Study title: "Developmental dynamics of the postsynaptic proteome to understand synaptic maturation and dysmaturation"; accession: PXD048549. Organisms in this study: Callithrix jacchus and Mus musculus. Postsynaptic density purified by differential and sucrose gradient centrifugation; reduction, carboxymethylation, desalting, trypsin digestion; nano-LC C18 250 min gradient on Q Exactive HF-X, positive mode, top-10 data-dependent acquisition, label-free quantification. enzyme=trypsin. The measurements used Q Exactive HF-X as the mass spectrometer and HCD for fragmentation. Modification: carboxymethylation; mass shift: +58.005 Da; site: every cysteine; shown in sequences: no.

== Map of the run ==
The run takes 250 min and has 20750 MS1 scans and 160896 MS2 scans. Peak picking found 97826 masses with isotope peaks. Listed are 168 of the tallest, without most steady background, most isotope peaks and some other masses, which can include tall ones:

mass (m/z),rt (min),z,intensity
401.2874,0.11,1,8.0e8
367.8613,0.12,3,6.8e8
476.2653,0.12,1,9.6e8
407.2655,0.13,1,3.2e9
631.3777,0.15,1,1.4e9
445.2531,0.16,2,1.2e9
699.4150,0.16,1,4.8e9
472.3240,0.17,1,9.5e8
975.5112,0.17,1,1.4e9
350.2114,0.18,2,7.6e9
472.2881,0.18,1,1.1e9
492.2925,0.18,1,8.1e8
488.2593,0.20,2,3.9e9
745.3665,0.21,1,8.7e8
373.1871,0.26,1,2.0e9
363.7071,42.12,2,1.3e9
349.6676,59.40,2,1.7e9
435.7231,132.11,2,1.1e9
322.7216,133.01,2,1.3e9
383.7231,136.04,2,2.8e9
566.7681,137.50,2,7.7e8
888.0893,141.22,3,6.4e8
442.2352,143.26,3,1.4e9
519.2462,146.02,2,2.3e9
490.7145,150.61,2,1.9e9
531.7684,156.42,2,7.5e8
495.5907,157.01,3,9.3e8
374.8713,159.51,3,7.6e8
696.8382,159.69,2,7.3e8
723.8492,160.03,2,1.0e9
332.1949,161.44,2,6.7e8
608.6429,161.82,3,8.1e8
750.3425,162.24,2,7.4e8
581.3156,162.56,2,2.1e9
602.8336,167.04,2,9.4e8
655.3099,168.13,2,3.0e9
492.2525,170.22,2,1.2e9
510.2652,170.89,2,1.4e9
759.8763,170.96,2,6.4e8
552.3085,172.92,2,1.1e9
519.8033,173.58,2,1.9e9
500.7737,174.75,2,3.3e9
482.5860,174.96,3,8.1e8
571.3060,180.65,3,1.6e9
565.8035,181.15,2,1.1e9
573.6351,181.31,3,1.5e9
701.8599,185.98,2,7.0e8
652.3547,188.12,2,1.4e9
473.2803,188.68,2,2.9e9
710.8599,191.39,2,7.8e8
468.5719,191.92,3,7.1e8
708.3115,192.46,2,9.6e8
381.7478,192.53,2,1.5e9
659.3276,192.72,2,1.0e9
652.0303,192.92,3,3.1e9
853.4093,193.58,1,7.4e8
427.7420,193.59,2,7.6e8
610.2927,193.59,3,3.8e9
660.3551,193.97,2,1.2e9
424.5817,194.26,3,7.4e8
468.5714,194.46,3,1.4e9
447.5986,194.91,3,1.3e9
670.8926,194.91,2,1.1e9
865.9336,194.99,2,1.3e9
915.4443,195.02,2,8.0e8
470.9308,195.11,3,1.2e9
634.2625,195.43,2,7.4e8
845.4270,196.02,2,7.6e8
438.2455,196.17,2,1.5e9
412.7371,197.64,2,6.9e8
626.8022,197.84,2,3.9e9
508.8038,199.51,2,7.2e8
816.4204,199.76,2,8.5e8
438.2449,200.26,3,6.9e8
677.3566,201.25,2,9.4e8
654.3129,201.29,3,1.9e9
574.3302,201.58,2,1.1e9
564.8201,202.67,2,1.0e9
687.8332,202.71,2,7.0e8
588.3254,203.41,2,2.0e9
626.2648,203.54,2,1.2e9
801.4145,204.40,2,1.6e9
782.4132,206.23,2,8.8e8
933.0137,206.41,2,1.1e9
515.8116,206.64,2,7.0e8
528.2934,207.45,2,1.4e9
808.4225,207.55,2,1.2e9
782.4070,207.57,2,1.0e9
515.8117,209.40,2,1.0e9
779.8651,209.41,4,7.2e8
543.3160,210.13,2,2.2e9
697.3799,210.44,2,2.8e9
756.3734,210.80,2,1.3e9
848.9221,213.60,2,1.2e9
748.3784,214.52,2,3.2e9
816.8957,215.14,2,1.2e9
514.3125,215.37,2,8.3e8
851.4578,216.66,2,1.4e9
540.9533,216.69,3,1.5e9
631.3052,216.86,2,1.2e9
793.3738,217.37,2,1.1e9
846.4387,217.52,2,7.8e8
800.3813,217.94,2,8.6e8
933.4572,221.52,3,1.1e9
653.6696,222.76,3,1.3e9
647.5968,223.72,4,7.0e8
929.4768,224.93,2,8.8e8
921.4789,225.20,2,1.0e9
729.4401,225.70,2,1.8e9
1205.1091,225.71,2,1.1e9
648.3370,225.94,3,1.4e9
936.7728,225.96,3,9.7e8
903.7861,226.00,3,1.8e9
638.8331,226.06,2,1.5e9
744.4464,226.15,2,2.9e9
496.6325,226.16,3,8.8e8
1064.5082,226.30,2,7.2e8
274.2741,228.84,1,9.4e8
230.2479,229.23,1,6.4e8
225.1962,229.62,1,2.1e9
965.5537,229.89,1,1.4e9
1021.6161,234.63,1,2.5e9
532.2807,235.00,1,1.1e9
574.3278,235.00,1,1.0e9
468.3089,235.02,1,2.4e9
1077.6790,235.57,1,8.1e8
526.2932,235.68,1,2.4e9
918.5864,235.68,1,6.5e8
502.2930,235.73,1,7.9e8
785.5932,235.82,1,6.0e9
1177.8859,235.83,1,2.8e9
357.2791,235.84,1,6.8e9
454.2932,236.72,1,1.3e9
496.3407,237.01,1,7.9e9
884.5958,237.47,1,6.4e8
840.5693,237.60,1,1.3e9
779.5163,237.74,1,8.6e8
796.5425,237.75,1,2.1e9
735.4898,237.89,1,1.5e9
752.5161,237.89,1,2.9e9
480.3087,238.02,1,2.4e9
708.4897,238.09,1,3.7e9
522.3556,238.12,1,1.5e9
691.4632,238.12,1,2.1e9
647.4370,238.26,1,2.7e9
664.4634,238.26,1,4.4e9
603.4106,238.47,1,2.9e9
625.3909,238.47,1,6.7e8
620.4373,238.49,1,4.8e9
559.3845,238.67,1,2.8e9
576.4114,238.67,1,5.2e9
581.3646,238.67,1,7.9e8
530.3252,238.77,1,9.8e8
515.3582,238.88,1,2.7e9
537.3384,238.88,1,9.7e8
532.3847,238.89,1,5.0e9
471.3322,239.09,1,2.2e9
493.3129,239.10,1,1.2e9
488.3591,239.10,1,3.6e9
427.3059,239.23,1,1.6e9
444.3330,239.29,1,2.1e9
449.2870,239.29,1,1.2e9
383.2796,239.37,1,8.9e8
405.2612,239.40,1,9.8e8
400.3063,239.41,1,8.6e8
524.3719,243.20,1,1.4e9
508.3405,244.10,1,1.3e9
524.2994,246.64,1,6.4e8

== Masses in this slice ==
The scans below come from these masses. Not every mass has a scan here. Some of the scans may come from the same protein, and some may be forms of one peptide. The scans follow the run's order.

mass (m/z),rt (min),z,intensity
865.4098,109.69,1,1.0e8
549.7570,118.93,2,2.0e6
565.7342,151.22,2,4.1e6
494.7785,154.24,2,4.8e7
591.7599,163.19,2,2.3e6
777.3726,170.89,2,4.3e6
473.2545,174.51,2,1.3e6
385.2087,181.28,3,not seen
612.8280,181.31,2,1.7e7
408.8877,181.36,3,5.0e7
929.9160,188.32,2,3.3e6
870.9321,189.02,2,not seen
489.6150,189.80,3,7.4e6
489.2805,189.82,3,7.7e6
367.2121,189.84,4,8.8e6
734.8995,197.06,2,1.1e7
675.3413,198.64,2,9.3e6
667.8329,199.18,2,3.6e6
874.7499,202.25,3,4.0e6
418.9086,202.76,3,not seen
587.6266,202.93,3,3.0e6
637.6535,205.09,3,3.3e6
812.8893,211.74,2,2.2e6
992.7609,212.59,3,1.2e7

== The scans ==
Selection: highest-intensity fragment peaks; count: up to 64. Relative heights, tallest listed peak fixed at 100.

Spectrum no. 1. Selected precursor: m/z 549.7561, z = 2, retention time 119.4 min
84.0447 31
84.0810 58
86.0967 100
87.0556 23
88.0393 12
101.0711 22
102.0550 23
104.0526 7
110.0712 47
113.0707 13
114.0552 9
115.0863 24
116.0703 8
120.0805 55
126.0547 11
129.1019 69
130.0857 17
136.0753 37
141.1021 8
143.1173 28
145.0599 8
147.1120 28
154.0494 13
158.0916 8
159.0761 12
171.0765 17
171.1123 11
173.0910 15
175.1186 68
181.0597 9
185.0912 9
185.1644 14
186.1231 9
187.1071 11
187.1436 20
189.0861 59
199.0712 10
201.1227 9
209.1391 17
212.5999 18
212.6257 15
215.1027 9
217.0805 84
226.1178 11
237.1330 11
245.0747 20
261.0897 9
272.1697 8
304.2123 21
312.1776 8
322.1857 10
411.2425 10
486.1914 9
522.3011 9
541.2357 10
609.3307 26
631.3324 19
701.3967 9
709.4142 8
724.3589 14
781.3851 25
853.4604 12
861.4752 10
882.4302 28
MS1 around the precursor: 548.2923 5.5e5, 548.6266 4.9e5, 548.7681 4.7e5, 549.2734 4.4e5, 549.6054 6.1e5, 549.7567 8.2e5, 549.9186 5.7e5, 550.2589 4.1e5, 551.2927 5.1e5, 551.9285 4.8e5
Candidate: SETGDSSIFR
Assignment confidence: 0.99
From: Signal induced proliferation associated 1 like 1 (SIPA1L1, F7IQG7)
Annotation: E-H2O immonium 84.0447, L/I immonium 86.0967, D immonium 88.0393, E immonium 102.0550, F immonium 120.0805, y1-NH3 158.0916, y1 175.1186, a2 189.0861, b2-H2O 199.0712, b2 217.0805, y2 322.1857, y4 522.3011, precursor-NH3++ 541.2357, y5 609.3307, y6 724.3589, y7 781.3851, y8 882.4302

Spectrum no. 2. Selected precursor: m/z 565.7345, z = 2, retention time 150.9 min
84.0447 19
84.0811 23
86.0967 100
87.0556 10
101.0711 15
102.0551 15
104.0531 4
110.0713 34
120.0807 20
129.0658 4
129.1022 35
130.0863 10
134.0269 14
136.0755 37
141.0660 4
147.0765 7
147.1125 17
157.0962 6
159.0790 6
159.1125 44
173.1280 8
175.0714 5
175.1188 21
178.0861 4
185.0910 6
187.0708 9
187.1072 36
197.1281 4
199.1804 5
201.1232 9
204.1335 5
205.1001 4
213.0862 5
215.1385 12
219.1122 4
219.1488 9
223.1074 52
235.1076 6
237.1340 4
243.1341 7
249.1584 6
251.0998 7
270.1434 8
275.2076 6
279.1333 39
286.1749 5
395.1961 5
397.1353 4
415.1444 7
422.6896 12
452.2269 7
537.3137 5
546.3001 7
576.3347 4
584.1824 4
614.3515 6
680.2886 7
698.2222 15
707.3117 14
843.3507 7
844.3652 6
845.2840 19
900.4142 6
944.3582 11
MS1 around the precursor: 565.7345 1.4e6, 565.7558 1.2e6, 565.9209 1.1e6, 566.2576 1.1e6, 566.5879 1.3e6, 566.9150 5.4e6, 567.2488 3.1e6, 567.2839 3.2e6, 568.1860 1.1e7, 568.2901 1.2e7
Candidate: SVVFNCSCR
Assignment confidence: 0.99
From: Signal induced proliferation associated 1 like 1 (SIPA1L1, F7IQG7)
Annotation: N immonium 87.0556, F immonium 120.0807, a2 159.1125, y1 175.1188, b2 187.1072, b3 286.1749, y4 584.1824, y5 698.2222, y6 845.2840, y7 944.3582

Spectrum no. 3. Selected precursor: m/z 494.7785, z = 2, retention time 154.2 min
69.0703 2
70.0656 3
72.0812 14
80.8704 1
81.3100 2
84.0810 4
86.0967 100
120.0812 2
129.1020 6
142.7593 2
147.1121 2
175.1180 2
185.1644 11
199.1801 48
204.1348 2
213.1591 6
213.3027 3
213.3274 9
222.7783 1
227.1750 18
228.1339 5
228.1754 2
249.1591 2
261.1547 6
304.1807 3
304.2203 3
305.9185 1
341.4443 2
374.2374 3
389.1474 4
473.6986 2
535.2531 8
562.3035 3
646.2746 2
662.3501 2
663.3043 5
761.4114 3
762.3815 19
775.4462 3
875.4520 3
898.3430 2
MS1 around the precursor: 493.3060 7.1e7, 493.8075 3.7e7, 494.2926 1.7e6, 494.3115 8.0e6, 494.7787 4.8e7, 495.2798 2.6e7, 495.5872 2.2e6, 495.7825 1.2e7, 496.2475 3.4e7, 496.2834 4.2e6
Candidate: IIVQCLNK
Assignment confidence: 0.99
From: NADH dehydrogenase [ubiquinone] iron-sulfur protein 2, mitochondrial (NDUFS2, F7D5V5)
Annotation: V immonium 72.0812, K-NH3 immonium 84.0810, L/I immonium 86.0967, y1-H2O 129.1020, y1 147.1121, internal IV-CO 185.1644, a2 199.1801, internal IV 213.1591, b2 227.1750, internal VQ 228.1339, y2 261.1547, y3 374.2374, internal VQC 389.1474, y4 535.2531, y5-NH3 646.2746, y5 663.3043, y6 762.3815, y7 875.4520

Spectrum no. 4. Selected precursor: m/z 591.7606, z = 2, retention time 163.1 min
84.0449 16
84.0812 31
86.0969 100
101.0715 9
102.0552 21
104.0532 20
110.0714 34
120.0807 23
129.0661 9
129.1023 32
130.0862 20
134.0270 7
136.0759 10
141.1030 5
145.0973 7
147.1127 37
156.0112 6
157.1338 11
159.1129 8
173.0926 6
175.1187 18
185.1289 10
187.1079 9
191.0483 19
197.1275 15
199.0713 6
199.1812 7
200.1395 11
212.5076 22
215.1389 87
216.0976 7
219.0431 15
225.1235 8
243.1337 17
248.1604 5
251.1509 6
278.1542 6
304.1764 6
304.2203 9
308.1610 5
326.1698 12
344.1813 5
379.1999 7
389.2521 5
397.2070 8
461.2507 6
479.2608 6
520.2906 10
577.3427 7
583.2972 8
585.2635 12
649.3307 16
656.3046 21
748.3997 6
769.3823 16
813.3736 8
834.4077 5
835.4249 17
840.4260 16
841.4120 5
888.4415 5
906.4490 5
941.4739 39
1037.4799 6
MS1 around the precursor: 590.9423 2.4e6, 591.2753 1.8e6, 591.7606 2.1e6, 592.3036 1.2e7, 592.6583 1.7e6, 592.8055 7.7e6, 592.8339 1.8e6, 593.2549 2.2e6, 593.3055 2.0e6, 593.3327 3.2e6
Candidate: GCESVEMTLR
Assignment confidence: 0.99
From: Signal induced proliferation associated 1 like 1 (SIPA1L1, F7IQG7)
Annotation: E-H2O immonium 84.0449, L/I immonium 86.0969, E immonium 102.0552, M immonium 104.0532, y1 175.1187, a2 191.0483, b2 219.0431, y3 389.2521, y4 520.2906, y5 649.3307, y6 748.3997, y7 835.4249

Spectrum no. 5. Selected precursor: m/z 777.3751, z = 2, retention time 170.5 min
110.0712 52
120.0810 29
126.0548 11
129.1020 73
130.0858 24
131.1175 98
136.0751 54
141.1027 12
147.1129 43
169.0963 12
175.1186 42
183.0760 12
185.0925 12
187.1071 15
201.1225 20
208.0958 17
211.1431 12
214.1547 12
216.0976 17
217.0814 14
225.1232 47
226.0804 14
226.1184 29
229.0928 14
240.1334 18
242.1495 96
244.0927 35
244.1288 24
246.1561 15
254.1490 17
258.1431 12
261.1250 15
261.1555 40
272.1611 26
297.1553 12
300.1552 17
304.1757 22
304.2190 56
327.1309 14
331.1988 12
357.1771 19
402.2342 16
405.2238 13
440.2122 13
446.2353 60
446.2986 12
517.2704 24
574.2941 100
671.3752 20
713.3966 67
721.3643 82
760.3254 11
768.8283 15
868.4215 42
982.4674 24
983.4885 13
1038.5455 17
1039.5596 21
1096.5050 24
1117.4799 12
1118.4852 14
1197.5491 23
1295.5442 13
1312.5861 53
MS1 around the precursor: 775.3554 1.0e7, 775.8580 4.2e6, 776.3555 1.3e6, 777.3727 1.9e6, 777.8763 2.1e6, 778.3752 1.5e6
Candidate: LQDTNNFFGAGQNK
Assignment confidence: 0.90
From: Calcium/calmodulin-dependent protein kinase II inhibitor 1 (CAMK2N1, F7GNI1)
Annotation: F immonium 120.0810, y1-H2O 129.1020, y1-NH3 130.0858, y1 147.1129, a2 214.1547, internal TN 216.0976, internal DT 217.0814, b2-NH3 225.1232, internal NN 229.0928, b2 242.1495, internal QD 244.0927, y2-NH3 244.1288, y2 261.1555, b3 357.1771, b4-H2O 440.2122, y4 446.2353, y5 517.2704, y6 574.2941, y7 721.3643, y8 868.4215, y9 982.4674, y10 1096.5050, y11 1197.5491, y12-NH3 1295.5442, y12 1312.5861

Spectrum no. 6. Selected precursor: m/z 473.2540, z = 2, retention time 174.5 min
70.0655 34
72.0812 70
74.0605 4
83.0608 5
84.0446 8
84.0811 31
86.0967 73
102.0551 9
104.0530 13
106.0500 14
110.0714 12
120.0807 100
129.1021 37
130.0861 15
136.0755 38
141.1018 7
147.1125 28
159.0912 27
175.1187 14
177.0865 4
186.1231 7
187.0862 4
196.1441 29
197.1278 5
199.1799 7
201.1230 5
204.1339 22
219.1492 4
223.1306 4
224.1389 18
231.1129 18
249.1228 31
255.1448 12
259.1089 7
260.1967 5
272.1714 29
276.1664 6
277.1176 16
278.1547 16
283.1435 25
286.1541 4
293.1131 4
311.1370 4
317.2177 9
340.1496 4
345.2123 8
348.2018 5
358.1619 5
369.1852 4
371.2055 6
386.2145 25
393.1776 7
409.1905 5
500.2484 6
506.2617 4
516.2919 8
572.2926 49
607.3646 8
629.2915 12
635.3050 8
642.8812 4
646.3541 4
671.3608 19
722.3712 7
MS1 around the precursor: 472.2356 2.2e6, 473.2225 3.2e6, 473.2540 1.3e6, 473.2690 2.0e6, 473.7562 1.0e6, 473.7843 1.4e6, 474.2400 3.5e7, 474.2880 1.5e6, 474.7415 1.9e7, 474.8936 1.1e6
Candidate: NAKGEELGK
Assignment confidence: 0.98
From: Signal induced proliferation associated 1 like 1 (SIPA1L1, F7IQG7)
Annotation: E-H2O immonium 84.0446, K-NH3 immonium 84.0811, L/I immonium 86.0967, E immonium 102.0551, y1-H2O 129.1021, y1-NH3 130.0861, y1 147.1125, y2-H2O 186.1231, y2 204.1339, y3 317.2177, b4 371.2055, b5 500.2484, b6 629.2915

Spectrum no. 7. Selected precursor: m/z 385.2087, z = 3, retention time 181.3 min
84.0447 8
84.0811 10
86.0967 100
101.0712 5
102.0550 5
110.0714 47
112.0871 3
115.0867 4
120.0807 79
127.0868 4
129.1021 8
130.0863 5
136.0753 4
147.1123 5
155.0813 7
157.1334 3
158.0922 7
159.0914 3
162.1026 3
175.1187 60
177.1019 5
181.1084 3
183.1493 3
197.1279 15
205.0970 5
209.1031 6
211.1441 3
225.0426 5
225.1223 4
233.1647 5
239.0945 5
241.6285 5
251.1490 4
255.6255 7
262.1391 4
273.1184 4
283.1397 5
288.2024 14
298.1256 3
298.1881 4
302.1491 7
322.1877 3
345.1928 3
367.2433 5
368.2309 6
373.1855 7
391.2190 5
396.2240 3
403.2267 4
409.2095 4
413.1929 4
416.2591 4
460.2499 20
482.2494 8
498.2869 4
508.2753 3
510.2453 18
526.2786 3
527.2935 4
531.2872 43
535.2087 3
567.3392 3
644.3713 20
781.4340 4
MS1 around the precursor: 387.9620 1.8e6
Candidate: PGFAHLAGLDR
Assignment confidence: 0.99
From: NADH dehydrogenase [ubiquinone] iron-sulfur protein 2, mitochondrial (NDUFS2, F7D5V5)
Annotation: L/I immonium 86.0967, H immonium 110.0714, R-NH3 immonium 112.0871, F immonium 120.0807, a2 127.0868, b2 155.0813, y1-NH3 158.0922, y1 175.1187, internal GF-CO 177.1019, internal AH-CO 181.1084, internal GF 205.0970, internal AH 209.1031, internal HL 251.1490, b5++ 255.6255, y2-NH3 273.1184, b3 302.1491, internal AHL 322.1877, a4 345.1928, b4 373.1855, y7++ 391.2190, y3 403.2267, internal GFAH 413.1929, y4 460.2499, a5 482.2494, b5 510.2453, y5 531.2872, y6 644.3713, y7 781.4340

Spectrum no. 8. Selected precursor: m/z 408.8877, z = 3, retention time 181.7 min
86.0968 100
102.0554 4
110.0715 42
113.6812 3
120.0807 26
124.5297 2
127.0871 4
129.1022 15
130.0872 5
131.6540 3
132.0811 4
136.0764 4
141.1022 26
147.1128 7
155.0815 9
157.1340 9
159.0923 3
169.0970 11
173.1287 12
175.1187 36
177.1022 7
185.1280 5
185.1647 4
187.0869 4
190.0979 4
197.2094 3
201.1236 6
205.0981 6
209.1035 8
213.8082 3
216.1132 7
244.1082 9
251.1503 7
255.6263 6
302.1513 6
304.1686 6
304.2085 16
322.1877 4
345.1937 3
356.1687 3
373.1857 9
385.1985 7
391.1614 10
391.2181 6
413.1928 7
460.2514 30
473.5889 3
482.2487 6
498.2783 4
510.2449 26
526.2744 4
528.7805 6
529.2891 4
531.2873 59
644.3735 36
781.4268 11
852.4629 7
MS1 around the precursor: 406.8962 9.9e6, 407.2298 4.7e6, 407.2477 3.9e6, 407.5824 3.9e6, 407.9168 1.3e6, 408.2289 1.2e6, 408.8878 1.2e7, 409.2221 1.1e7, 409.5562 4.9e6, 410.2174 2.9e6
Relative to scan 7, this peptide measures about 71.04 Da heavier. Recurring here: scan 7's y1, y4, y5, y6, y7 and y7++. Shifted by that mass: that scan's b3 to 373.1857 (b4 here).
Candidate: APGFAHLAGLDR
Assignment confidence: 0.99
From: NADH dehydrogenase [ubiquinone] iron-sulfur protein 2, mitochondrial (NDUFS2, F7D5V5)
Annotation: L/I immonium 86.0968, H immonium 110.0715, F immonium 120.0807, internal PG-CO 127.0871, a2 141.1022, internal PG 155.0815, internal LA-CO 157.1340, b2 169.0970, y1 175.1187, internal GF-CO 177.1022, internal LA 185.1280, internal GF 205.0981, internal AH 209.1035, internal HL 251.1503, internal PGF 302.1513, internal AHL 322.1877, a4 345.1937, internal FAH 356.1687, b4 373.1857, y7++ 391.2181, internal GFAH 413.1928, y4 460.2514, internal PGFAH 510.2449, y10++ 528.7805, y5 531.2873, y6 644.3735, y7 781.4268, y8 852.4629

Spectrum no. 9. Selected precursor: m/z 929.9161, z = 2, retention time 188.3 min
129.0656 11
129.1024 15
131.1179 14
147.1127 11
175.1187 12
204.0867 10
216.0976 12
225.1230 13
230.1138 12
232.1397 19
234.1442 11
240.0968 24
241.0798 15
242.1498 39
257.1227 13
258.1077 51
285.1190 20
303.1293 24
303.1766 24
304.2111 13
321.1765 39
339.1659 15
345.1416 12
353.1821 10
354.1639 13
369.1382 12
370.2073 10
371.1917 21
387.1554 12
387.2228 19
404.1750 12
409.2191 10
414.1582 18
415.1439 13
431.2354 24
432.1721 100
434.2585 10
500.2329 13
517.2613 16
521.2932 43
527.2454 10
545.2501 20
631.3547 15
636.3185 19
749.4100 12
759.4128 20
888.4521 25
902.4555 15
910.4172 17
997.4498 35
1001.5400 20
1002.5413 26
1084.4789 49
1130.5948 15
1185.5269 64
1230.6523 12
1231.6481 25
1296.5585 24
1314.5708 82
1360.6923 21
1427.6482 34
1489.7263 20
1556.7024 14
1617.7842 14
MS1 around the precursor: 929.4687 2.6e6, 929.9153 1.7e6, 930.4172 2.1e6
Candidate: SSQEIETSSCLDSLSSK
Assignment confidence: 0.99
From: Signal induced proliferation associated 1 like 1 (SIPA1L1, F7IQG7)
Annotation: y1-H2O 129.1024, y1 147.1127, internal SQ 216.0976, internal QE-CO 230.1138, y2 234.1442, internal QE-H2O 240.0968, internal QE 258.1077, b3-H2O 285.1190, b3 303.1293, y3 321.1765, internal SQE 345.1416, internal QEI-H2O 353.1821, internal QEI 371.1917, a4 404.1750, b4-H2O 414.1582, b4-NH3 415.1439, b4 432.1721, y4 434.2585, internal QEIE 500.2329, a5 517.2613, y5 521.2932, b5-H2O 527.2454, b5 545.2501, y6 636.3185, y7 749.4100, y8 910.4172, y9 997.4498, y10 1084.4789, y11 1185.5269, y12-H2O 1296.5585, y12 1314.5708, y13 1427.6482, y14 1556.7024
Likely also present: LQQEETQLEQSIQAGR, charge 2, m/z 929.47; its peaks: y1 175.1187, y2 232.1397, b2 242.1498, y3 303.1766, b3 370.2073, y4 431.2354, y6 631.3547, y7 759.4128, y8 888.4521, y9 1001.5400

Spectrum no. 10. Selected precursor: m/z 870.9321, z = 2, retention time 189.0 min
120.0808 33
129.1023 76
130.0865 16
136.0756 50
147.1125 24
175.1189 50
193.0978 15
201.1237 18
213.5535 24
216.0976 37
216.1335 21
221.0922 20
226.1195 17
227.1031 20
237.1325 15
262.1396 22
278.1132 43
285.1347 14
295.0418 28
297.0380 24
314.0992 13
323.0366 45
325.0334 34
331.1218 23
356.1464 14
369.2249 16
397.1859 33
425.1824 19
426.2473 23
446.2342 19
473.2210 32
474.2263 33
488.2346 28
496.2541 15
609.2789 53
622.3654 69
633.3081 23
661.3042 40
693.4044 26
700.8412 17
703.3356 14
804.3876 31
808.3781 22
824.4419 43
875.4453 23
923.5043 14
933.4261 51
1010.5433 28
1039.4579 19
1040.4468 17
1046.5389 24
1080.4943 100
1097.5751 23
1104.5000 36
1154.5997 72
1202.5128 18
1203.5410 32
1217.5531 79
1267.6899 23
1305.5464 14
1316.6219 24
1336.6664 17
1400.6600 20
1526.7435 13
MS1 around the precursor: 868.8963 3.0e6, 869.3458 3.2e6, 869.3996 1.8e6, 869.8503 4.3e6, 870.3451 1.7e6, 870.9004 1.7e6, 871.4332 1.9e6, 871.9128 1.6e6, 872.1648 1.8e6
Candidate: SQNGSLGSSVMAPVGPPR
Assignment confidence: 0.90
From: Signal induced proliferation associated 1 like 1 (SIPA1L1, F7IQG7)
Annotation: y1 175.1189, b2 216.0976, y3 369.2249, y4 426.2473, y6 622.3654, y7 693.4044, y8 824.4419, y9 923.5043, y10 1010.5433, y11 1097.5751, y12 1154.5997, y13 1267.6899
Likely also present: GYGFVHFETQEAAER, charge 2, m/z 870.90; its peaks: b2 221.0922, b3 278.1132, b4 425.1824, y4 446.2342, b6 661.3042, y6 703.3356, y7 804.3876, b7 808.3781, y8 933.4261, y9 1080.4943, y10 1217.5531, y11 1316.6219

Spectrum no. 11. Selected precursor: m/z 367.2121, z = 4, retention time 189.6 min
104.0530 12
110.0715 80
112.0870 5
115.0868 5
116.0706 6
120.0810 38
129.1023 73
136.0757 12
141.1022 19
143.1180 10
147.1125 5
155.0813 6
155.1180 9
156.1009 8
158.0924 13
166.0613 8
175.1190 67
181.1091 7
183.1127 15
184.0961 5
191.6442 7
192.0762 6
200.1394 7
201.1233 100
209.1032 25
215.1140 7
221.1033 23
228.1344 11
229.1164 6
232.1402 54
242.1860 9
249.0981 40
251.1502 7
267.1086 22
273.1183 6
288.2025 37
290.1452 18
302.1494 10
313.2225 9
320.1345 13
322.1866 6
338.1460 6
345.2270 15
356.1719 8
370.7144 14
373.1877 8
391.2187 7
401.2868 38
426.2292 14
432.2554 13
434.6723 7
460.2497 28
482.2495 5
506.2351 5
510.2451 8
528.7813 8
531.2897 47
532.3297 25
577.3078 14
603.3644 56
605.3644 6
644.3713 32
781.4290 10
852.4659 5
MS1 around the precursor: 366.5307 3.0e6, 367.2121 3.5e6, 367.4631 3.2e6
Against scan 8, this peptide measures about 241.18 Da heavier. Recurring here: scan 8's y1, y4, y5, y6, y7, y7++, y8 and y10++.
Candidate: IKAPGFAHLAGLDR
Assignment confidence: 0.99
From: NADH dehydrogenase [ubiquinone] iron-sulfur protein 2, mitochondrial (NDUFS2, F7D5V5)
Annotation: H immonium 110.0715, R-NH3 immonium 112.0870, F immonium 120.0810, y1-NH3 158.0924, y1 175.1190, b2 242.1860, y2-NH3 273.1183, y2 290.1452, internal PGF 302.1494, b3 313.2225, internal AHL 322.1866, internal FAH 356.1719, internal APGF 373.1877, y7++ 391.2187, y4 460.2497, internal PGFAH 510.2451, y10++ 528.7813, y5 531.2897, y11++ 577.3078, y6 644.3713, y7 781.4290, y8 852.4659

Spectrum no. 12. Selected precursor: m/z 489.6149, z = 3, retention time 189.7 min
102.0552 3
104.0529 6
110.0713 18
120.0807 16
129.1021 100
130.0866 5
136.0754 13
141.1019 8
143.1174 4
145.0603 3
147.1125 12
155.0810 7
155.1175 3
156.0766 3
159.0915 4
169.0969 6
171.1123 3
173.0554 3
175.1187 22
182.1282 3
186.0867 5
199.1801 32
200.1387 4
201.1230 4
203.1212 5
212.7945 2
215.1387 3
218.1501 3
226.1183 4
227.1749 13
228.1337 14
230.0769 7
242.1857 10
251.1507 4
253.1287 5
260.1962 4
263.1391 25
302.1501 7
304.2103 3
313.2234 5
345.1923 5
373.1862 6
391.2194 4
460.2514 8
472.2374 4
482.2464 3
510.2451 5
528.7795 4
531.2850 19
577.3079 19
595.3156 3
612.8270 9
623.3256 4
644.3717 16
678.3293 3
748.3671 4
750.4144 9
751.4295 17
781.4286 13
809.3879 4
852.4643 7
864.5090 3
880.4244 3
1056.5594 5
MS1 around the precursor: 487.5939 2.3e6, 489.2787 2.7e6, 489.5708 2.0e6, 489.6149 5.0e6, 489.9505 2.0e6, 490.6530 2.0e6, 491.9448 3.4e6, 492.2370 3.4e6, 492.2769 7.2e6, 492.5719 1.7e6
Candidate: IKAPGFAHLAGLDR isolated at M+1
Assignment confidence: 0.99
From: NADH dehydrogenase [ubiquinone] iron-sulfur protein 2, mitochondrial (NDUFS2, F7D5V5)
Annotation: H immonium 110.0713, F immonium 120.0807, y1 175.1187, internal APG 226.1183, b2 242.1857, internal PGF 302.1501, b3 313.2234, internal APGF 373.1862, y7++ 391.2194, y4 460.2514, internal PGFAH 510.2451, y10++ 528.7795, y5 531.2850, y11++ 577.3079, y12++ 612.8270, internal PGFAHL 623.3256, y6 644.3717, y7 781.4286, y8 852.4643, y10 1056.5594

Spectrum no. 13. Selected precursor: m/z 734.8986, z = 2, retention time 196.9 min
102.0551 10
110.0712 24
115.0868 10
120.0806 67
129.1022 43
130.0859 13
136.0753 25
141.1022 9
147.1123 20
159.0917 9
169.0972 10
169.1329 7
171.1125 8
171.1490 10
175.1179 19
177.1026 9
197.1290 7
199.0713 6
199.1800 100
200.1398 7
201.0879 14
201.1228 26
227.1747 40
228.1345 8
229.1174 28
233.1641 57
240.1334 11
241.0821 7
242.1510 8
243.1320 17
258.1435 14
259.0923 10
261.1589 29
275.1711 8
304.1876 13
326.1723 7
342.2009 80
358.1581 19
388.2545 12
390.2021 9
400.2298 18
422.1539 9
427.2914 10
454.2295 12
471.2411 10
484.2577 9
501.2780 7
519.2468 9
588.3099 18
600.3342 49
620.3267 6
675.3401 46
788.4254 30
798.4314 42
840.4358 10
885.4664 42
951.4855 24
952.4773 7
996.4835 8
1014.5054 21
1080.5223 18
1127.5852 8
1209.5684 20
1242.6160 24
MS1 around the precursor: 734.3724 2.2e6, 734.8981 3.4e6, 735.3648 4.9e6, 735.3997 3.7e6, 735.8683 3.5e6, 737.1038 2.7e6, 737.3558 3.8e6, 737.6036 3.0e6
Candidate: LIDLESPTPDLQK
Assignment confidence: 0.99
From: Signal induced proliferation associated 1 like 1 (SIPA1L1, F7IQG7)
Annotation: E immonium 102.0551, y1-H2O 129.1022, y1-NH3 130.0859, y1 147.1123, a2 199.1800, b2 227.1747, y2-NH3 258.1435, y2 275.1711, internal PDL 326.1723, b3 342.2009, internal DLE 358.1581, y3 388.2545, internal PDLQ 454.2295, internal IDLE 471.2411, y5 600.3342, y7 798.4314, y8 885.4664, y9 1014.5054, y10 1127.5852, y11 1242.6160
Likely also present: FLEEYLSSTPQR, charge 2, m/z 735.37; its peaks: y1 175.1179, b2 261.1589, b3 390.2021, y3 400.2298, y4 501.2780, b4 519.2468, y5 588.3099, y6 675.3401, y7 788.4254, y8 951.4855, y9 1080.5223, y10 1209.5684

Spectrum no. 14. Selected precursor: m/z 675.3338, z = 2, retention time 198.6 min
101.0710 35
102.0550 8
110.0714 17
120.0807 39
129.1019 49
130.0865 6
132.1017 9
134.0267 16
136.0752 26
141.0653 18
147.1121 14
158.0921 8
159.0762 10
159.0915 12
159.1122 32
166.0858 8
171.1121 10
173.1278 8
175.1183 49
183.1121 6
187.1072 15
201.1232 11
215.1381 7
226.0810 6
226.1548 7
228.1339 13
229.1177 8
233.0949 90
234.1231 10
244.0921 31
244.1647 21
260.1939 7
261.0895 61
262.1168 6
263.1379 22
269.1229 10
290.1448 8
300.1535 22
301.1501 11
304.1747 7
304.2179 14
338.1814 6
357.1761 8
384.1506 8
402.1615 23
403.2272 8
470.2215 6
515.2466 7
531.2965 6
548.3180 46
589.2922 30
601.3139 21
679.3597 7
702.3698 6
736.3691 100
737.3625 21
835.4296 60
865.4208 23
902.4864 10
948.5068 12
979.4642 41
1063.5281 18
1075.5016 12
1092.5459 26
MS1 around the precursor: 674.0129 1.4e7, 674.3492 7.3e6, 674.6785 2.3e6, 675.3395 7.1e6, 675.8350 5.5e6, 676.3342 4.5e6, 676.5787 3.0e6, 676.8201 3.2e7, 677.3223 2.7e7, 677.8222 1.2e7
Candidate: GTQDIVFGEIDR
Assignment confidence: 0.90
From: NADH dehydrogenase [ubiquinone] iron-sulfur protein 2, mitochondrial (NDUFS2, F7D5V5)
Annotation: Q immonium 101.0710, E immonium 102.0550, F immonium 120.0807, b2-H2O 141.0653, y1-NH3 158.0921, b2 159.0762, y1 175.1183, b3-H2O 269.1229, y2 290.1448, internal GEI 300.1535, internal QDI 357.1761, b4-H2O 384.1506, b4 402.1615, y3 403.2272, b5 515.2466, y5 589.2922, y6 736.3691, y7 835.4296, y8 948.5068, y9 1063.5281

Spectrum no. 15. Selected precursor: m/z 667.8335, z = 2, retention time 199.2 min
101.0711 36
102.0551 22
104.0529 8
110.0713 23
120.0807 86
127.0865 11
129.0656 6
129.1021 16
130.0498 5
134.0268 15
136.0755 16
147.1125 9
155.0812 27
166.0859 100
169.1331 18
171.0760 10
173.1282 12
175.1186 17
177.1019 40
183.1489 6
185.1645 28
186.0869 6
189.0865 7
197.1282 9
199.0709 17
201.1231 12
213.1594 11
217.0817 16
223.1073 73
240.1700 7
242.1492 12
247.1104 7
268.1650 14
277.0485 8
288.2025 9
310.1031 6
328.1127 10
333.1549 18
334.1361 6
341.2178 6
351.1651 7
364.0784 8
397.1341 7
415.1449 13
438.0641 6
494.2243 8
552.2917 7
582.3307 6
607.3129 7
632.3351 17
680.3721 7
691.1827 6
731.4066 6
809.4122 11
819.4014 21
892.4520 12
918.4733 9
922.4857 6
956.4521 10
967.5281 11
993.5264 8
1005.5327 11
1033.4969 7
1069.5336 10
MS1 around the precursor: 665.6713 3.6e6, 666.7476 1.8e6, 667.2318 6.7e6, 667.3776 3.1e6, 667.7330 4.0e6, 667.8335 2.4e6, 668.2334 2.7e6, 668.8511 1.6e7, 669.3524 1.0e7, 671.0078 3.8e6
Candidate: LSTDVCEQILR
Assignment confidence: 0.90
From: F-actin-uncapping protein LRRC16A (Carmil1, Q6EDY6, Mus musculus)
Annotation: Q immonium 101.0711, E immonium 102.0551, a2 173.1282, y1 175.1186, b2 201.1231, y2 288.2025, y6 819.4014, y7 918.4733, y8 1033.4969

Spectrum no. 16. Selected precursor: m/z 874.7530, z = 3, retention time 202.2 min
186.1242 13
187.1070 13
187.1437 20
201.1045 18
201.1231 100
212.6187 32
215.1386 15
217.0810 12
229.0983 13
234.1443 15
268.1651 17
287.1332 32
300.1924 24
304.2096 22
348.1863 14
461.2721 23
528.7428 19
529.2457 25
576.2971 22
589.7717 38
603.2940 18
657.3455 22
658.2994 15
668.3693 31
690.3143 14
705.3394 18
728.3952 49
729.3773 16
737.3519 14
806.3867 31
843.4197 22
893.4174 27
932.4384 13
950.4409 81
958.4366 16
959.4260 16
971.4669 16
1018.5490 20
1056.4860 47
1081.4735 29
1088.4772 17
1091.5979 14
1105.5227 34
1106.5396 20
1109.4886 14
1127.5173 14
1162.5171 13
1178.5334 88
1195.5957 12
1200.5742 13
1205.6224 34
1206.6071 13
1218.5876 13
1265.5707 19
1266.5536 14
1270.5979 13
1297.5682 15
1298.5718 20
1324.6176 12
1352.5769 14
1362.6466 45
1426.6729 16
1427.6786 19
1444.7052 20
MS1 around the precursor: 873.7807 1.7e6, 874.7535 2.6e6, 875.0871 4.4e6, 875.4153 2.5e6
Candidate: SLVSGPLSHSASFSSPMGSTEDLNSK
Assignment confidence: 0.99
From: Signal induced proliferation associated 1 like 1 (SIPA1L1, F7IQG7)
Annotation: internal VS 187.1070, internal PM-CO 201.1045, b2 201.1231, internal PM 229.0983, y2 234.1443, internal GPL 268.1651, b3 300.1924, y3 348.1863, y4 461.2721, y5 576.2971, y11++ 589.7717, y6 705.3394, y7 806.3867, y8 893.4174, y9-H2O 932.4384, y9 950.4409, y10 1081.4735, y11 1178.5334, y12 1265.5707, b15 1444.7052

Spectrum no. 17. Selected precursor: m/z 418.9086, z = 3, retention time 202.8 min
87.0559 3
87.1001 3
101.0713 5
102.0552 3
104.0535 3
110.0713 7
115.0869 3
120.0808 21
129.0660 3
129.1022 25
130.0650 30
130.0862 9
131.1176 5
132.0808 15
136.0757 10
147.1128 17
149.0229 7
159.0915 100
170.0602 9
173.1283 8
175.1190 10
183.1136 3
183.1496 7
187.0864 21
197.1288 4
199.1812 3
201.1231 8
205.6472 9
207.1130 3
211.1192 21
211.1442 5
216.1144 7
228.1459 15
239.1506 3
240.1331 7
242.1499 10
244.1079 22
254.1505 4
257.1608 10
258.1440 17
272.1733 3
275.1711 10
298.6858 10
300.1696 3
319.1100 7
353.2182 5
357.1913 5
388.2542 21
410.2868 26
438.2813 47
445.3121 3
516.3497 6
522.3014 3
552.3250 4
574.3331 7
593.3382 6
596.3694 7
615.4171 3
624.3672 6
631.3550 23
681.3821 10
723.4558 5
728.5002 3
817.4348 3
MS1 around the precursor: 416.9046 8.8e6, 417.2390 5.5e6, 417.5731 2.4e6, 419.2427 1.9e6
Candidate: ARPLWGWLQK
Assignment confidence: 0.99
From: Reticulon 4 receptor (RTN4R, A0A2R8MN19)
Annotation: Q immonium 101.0713, y1-H2O 129.1022, y1-NH3 130.0862, y1 147.1128, W immonium 159.0915, internal PL-CO 183.1496, b2-NH3 211.1192, internal PL 211.1442, internal WG-CO 216.1144, b2 228.1459, internal LQ 242.1499, internal WG 244.1079, y2-H2O 257.1608, y2-NH3 258.1440, internal LW-CO 272.1733, y2 275.1711, internal LW 300.1696, internal LWG 357.1913, y3 388.2542, a4 410.2868, b4 438.2813, y4 574.3331, a5 596.3694, b5 624.3672, y5 631.3550, b6 681.3821, y6 817.4348

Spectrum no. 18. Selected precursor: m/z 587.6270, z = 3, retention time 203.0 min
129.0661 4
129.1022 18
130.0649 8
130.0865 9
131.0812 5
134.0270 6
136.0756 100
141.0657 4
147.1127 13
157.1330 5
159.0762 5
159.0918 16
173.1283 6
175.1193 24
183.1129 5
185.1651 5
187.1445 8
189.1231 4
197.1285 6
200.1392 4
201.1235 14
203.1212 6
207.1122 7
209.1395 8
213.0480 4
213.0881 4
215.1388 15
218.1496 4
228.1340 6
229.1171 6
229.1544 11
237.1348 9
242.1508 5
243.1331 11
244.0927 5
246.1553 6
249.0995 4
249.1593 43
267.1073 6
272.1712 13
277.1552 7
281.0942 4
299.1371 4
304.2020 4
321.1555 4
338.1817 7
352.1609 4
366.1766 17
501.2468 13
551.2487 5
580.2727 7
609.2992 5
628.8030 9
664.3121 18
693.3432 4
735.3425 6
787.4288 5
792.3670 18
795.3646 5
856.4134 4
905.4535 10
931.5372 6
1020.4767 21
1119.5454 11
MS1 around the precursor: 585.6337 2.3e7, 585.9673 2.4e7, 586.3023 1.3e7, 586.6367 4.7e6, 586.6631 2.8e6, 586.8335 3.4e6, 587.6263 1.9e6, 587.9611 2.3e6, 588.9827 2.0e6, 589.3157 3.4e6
Candidate: YIVEHVDLGAYYYR
Assignment confidence: 0.99
From: Signal induced proliferation associated 1 like 1 (SIPA1L1, F7IQG7)
Annotation: internal GA 129.0661, Y immonium 136.0756, y1 175.1193, internal VE-CO 201.1235, internal HV-CO 209.1395, internal VE 229.1171, internal HV 237.1348, internal LGA 242.1508, internal EH-H2O 249.0995, a2 249.1593, internal EH 267.1073, b2 277.1552, y2-NH3 321.1555, y2 338.1817, internal HVD 352.1609, internal VEH 366.1766, y3 501.2468, y10++ 628.8030, y4 664.3121, y5 735.3425, y6 792.3670, b7 856.4134, y7 905.4535, y8 1020.4767, y9 1119.5454

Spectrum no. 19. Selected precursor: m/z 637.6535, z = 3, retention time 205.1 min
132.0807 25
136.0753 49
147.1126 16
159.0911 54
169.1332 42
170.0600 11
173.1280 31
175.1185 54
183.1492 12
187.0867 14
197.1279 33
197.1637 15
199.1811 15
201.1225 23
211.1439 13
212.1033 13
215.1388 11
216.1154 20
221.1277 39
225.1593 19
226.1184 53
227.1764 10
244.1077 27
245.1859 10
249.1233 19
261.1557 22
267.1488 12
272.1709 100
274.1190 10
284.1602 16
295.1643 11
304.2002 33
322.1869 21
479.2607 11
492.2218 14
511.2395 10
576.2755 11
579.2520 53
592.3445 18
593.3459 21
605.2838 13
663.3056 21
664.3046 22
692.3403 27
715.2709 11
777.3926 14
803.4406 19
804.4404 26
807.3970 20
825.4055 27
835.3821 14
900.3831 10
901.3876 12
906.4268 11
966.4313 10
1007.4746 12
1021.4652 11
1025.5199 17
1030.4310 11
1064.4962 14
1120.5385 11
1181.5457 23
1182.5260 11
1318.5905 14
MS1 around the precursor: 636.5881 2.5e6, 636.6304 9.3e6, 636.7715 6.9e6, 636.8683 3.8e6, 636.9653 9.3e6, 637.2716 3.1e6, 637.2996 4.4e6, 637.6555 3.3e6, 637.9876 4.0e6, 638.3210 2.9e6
Candidate: VPPLWHSSSEVISMADR
Assignment confidence: 0.99
From: Signal induced proliferation associated 1 like 1 (SIPA1L1, F7IQG7)
Annotation: W immonium 159.0911, a2 169.1332, y1 175.1185, b2 197.1279, y4 492.2218, y5 579.2520, b5 593.3459, y6 692.3403, y16++ 906.4268, y9 1007.4746, b10 1120.5385, y11 1181.5457, y12 1318.5905

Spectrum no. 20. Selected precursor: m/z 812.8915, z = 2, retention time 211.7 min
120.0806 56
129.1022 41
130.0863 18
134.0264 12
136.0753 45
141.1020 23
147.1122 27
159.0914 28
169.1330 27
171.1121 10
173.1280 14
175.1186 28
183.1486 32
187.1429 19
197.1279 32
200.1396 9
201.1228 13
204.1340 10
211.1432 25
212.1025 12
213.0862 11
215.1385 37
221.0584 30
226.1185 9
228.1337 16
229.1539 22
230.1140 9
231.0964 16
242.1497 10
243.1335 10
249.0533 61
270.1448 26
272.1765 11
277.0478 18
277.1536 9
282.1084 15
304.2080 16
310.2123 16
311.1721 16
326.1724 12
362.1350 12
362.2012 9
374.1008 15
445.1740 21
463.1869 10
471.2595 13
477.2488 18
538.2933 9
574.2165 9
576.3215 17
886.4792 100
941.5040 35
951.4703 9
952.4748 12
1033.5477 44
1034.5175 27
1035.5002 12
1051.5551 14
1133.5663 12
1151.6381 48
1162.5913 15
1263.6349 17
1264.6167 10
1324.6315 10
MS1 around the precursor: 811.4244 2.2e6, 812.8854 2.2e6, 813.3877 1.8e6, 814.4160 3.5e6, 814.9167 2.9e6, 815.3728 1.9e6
Candidate: SCLTEFPNVVQMAK
Assignment confidence: 0.99
From: Rap1 GTPase-activating protein 1 (Rap1gap, A2ALS5, Mus musculus)
Annotation: F immonium 120.0806, y1-H2O 129.1022, y1-NH3 130.0863, y1 147.1122, y2-H2O 200.1396, y2-NH3 201.1228, a2 221.0584, b2 249.0533, internal PNV 311.1721, b3 362.1350, b4-H2O 445.1740, b4 463.1869, y4 477.2488, internal PNVVQ 538.2933, b5-H2O 574.2165, y5 576.3215, y8 886.4792, y9 1033.5477, y10 1162.5913, y11 1263.6349

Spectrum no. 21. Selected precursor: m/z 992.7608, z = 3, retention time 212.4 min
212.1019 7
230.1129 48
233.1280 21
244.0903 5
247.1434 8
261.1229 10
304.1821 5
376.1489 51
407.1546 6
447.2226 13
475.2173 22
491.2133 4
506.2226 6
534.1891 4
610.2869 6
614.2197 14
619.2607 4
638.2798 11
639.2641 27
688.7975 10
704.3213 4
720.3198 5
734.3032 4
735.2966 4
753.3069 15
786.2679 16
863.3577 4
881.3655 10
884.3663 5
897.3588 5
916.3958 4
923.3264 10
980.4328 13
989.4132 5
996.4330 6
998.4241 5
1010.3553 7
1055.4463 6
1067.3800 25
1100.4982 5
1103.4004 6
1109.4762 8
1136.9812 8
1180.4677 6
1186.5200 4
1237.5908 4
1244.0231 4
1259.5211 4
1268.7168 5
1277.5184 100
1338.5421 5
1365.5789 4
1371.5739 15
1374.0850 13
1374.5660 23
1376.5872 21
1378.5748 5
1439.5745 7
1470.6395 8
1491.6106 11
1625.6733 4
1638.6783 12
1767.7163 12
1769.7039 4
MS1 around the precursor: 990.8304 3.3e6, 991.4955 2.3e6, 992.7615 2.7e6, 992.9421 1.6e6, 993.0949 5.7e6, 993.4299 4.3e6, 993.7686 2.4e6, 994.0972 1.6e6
Candidate: TQPYDVYDQVEFDVPIGSHGDCYDR
Assignment confidence: 0.99
From: NADH dehydrogenase [ubiquinone] iron-sulfur protein 2, mitochondrial (NDUFS2, F7D5V5)
Annotation: b2-H2O 212.1019, b2 230.1129, internal PY-CO 233.1280, internal DQ 244.0903, internal PY 261.1229, internal PYD 376.1489, internal YDQ 407.1546, internal PYDV 475.2173, internal VEFD 491.2133, internal VYDQ 506.2226, y9++ 534.1891, y4 614.2197, internal PYDVY 638.2798, y11++ 639.2641, y12++ 688.7975, b6 704.3213, internal PYDVYD 753.3069, y6 786.2679, y15++ 884.3663, y7 923.3264, y17-NH3++ 989.4132, y8 1010.3553, y18++ 1055.4463, y9 1067.3800, y19++ 1136.9812, y10 1180.4677, y20++ 1186.5200, y21++ 1244.0231, y11-H2O 1259.5211, y11 1277.5184, y23-NH3++ 1365.5789, y23++ 1374.0850, y12 1376.5872, y13 1491.6106, y14 1638.6783, y15 1767.7163

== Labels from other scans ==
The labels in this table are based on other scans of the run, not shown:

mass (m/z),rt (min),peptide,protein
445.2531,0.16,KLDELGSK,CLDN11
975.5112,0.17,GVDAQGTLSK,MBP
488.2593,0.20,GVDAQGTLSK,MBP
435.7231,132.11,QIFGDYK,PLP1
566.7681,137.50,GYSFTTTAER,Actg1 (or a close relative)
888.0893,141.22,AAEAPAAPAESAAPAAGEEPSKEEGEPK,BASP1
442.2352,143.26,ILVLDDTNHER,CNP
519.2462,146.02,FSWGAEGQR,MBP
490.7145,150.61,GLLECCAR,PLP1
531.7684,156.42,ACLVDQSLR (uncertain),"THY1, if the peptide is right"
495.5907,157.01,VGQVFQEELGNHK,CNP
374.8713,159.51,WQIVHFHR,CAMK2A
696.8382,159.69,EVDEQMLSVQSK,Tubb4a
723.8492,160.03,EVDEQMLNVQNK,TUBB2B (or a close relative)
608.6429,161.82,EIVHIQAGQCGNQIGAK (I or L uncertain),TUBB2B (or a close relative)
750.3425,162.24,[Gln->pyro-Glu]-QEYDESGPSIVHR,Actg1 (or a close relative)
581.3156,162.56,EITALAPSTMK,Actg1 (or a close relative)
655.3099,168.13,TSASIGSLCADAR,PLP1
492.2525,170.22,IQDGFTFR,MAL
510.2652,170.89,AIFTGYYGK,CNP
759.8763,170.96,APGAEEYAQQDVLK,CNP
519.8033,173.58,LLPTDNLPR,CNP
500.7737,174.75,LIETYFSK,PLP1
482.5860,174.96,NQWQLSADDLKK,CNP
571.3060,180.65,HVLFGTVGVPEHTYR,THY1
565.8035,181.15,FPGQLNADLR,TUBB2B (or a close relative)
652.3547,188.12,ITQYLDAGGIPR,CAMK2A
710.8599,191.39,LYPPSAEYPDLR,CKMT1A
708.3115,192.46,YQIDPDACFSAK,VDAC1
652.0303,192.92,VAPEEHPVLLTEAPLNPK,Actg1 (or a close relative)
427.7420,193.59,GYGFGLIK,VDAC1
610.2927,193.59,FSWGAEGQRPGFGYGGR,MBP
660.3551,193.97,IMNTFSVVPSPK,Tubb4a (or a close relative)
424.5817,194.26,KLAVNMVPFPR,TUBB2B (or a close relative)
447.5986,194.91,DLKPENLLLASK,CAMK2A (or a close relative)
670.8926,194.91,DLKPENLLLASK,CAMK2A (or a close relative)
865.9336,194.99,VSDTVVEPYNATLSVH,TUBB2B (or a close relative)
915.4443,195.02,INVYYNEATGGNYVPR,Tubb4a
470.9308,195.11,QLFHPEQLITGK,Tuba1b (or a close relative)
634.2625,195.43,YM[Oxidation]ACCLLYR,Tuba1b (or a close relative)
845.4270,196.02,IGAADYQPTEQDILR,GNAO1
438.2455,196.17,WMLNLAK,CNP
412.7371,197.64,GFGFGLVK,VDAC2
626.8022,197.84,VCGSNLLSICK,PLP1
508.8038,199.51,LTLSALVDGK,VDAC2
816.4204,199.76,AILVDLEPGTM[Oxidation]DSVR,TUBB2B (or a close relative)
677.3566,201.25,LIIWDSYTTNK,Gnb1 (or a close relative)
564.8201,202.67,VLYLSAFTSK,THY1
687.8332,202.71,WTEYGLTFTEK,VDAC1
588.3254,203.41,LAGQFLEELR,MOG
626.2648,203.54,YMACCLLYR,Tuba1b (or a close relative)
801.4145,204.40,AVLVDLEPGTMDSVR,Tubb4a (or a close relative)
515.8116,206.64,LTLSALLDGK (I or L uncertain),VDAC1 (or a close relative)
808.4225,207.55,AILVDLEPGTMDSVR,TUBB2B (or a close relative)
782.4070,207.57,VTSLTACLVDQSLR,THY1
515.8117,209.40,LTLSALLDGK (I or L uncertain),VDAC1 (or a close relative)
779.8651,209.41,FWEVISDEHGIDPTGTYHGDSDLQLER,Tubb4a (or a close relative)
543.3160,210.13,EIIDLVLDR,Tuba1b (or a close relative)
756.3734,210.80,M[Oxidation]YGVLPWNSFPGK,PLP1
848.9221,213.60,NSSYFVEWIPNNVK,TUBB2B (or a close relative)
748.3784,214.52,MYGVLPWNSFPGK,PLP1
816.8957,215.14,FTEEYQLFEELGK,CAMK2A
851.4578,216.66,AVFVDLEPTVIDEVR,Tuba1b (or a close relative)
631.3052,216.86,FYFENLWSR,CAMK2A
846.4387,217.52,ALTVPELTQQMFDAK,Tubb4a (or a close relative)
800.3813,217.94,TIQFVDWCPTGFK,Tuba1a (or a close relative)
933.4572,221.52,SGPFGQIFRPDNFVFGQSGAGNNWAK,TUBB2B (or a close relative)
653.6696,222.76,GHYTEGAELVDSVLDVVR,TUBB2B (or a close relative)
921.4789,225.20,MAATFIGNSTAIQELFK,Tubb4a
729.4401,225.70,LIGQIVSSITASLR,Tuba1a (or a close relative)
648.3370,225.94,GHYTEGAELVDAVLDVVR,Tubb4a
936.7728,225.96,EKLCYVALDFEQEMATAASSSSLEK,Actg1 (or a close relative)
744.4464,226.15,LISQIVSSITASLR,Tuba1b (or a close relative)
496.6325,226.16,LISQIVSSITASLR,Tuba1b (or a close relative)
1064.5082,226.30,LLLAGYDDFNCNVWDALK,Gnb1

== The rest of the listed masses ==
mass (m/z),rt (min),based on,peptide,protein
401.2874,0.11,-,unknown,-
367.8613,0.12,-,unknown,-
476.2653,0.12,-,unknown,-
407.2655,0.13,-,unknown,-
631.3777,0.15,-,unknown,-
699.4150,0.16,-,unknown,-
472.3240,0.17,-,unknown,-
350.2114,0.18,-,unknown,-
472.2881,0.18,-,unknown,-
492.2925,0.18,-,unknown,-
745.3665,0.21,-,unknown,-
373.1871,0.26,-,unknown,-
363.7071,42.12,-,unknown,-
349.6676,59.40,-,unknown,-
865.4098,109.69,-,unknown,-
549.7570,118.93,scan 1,SETGDSSIFR,SIPA1L1
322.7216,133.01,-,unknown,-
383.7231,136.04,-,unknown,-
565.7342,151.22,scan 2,SVVFNCSCR,SIPA1L1
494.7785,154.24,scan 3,IIVQCLNK,NDUFS2
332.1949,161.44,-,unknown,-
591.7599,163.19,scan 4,GCESVEMTLR,SIPA1L1
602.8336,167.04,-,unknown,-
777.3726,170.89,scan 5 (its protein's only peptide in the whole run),LQDTNNFFGAGQNK,CAMK2N1 (rests on one peptide)
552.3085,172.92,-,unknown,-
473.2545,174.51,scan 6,NAKGEELGK,SIPA1L1
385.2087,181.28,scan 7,PGFAHLAGLDR,NDUFS2
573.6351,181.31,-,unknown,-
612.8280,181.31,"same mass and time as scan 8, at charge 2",APGFAHLAGLDR,NDUFS2
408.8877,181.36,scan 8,APGFAHLAGLDR,NDUFS2
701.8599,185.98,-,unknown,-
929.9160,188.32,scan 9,SSQEIETSSCLDSLSSK,SIPA1L1
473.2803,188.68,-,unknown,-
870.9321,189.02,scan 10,SQNGSLGSSVMAPVGPPR,SIPA1L1
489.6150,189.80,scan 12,IKAPGFAHLAGLDR isolated at M+1,NDUFS2
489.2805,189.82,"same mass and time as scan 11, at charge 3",IKAPGFAHLAGLDR,NDUFS2
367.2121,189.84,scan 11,IKAPGFAHLAGLDR,NDUFS2
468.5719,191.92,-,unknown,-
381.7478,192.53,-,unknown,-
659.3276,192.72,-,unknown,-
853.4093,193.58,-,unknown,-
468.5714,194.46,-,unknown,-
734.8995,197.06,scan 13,LIDLESPTPDLQK,SIPA1L1
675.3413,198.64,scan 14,GTQDIVFGEIDR,NDUFS2
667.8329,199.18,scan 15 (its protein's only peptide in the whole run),LSTDVCEQILR,Carmil1 (rests on one peptide)
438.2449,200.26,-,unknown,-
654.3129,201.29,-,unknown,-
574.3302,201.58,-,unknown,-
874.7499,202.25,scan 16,SLVSGPLSHSASFSSPMGSTEDLNSK,SIPA1L1
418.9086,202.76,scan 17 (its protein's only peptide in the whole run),ARPLWGWLQK,RTN4R (rests on one peptide)
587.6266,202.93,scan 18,YIVEHVDLGAYYYR,SIPA1L1
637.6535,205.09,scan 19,VPPLWHSSSEVISMADR,SIPA1L1
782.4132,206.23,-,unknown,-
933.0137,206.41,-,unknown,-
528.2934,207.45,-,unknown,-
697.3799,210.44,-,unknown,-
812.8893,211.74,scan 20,SCLTEFPNVVQMAK,Rap1gap
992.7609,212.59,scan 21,TQPYDVYDQVEFDVPIGSHGDCYDR,NDUFS2
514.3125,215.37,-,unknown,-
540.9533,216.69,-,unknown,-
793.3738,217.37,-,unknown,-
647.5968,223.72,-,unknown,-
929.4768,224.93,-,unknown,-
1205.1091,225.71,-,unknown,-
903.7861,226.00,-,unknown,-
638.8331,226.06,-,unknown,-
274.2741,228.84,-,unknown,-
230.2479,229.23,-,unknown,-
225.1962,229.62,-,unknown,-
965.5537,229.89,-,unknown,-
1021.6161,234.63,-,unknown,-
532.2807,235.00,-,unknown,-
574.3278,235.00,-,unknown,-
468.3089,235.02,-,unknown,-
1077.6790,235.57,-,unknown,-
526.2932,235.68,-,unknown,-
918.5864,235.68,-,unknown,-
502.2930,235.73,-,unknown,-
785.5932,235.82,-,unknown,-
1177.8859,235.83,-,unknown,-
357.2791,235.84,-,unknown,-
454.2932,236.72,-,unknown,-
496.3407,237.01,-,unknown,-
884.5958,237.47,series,"likely an ethoxylated polymer, one of a series with steps of C2H4O",-
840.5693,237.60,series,"likely an ethoxylated polymer, one of a series with steps of C2H4O",-
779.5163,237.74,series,"likely an ethoxylated polymer, one of a series with steps of C2H4O",-
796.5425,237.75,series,"likely an ethoxylated polymer, one of a series with steps of C2H4O",-
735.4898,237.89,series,"likely an ethoxylated polymer, one of a series with steps of C2H4O",-
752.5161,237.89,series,"likely an ethoxylated polymer, one of a series with steps of C2H4O",-
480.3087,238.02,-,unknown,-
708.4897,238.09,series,"likely an ethoxylated polymer, one of a series with steps of C2H4O",-
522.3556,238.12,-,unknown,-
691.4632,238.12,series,"likely an ethoxylated polymer, one of a series with steps of C2H4O",-
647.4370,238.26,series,"likely an ethoxylated polymer, one of a series with steps of C2H4O",-
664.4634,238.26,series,"likely an ethoxylated polymer, one of a series with steps of C2H4O",-
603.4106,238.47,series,"likely an ethoxylated polymer, one of a series with steps of C2H4O",-
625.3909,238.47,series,"likely an ethoxylated polymer, one of a series with steps of C2H4O",-
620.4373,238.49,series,"likely an ethoxylated polymer, one of a series with steps of C2H4O",-
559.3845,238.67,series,"likely an ethoxylated polymer, one of a series with steps of C2H4O",-
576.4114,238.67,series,"likely an ethoxylated polymer, one of a series with steps of C2H4O",-
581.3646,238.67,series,"likely an ethoxylated polymer, one of a series with steps of C2H4O",-
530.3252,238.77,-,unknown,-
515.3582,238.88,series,"likely an ethoxylated polymer, one of a series with steps of C2H4O",-
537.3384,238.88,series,"likely an ethoxylated polymer, one of a series with steps of C2H4O",-
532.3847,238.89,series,"likely an ethoxylated polymer, one of a series with steps of C2H4O",-
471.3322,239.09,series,"likely an ethoxylated polymer, one of a series with steps of C2H4O",-
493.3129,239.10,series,"likely an ethoxylated polymer, one of a series with steps of C2H4O",-
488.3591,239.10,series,"likely an ethoxylated polymer, one of a series with steps of C2H4O",-
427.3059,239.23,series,"likely an ethoxylated polymer, one of a series with steps of C2H4O",-
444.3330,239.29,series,"likely an ethoxylated polymer, one of a series with steps of C2H4O",-
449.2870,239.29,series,"likely an ethoxylated polymer, one of a series with steps of C2H4O",-
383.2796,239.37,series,"likely an ethoxylated polymer, one of a series with steps of C2H4O",-
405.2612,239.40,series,"likely an ethoxylated polymer, one of a series with steps of C2H4O",-
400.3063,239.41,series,"likely an ethoxylated polymer, one of a series with steps of C2H4O",-
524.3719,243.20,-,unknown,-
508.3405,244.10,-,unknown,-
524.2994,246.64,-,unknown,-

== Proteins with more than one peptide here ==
- Scans 1, 2, 4, 6, 9, 10, 13, 16, 18 and 19: 10 peptides of Signal induced proliferation associated 1 like 1 (SIPA1L1, F7IQG7). These scans cover residues 41-58, 96-112, 288-297, 301-309, 370-395, 480-493, 894-902, 948-957, 1359-1375 and 1544-1556 of its 1804 residues.
- Scans 3, 7, 8, 11, 12, 14 and 21: 6 peptides of NADH dehydrogenase [ubiquinone] iron-sulfur protein 2, mitochondrial (NDUFS2, F7D5V5). These scans cover residues 305-329, 343-350, 424-437 and 452-463 of its 463 residues.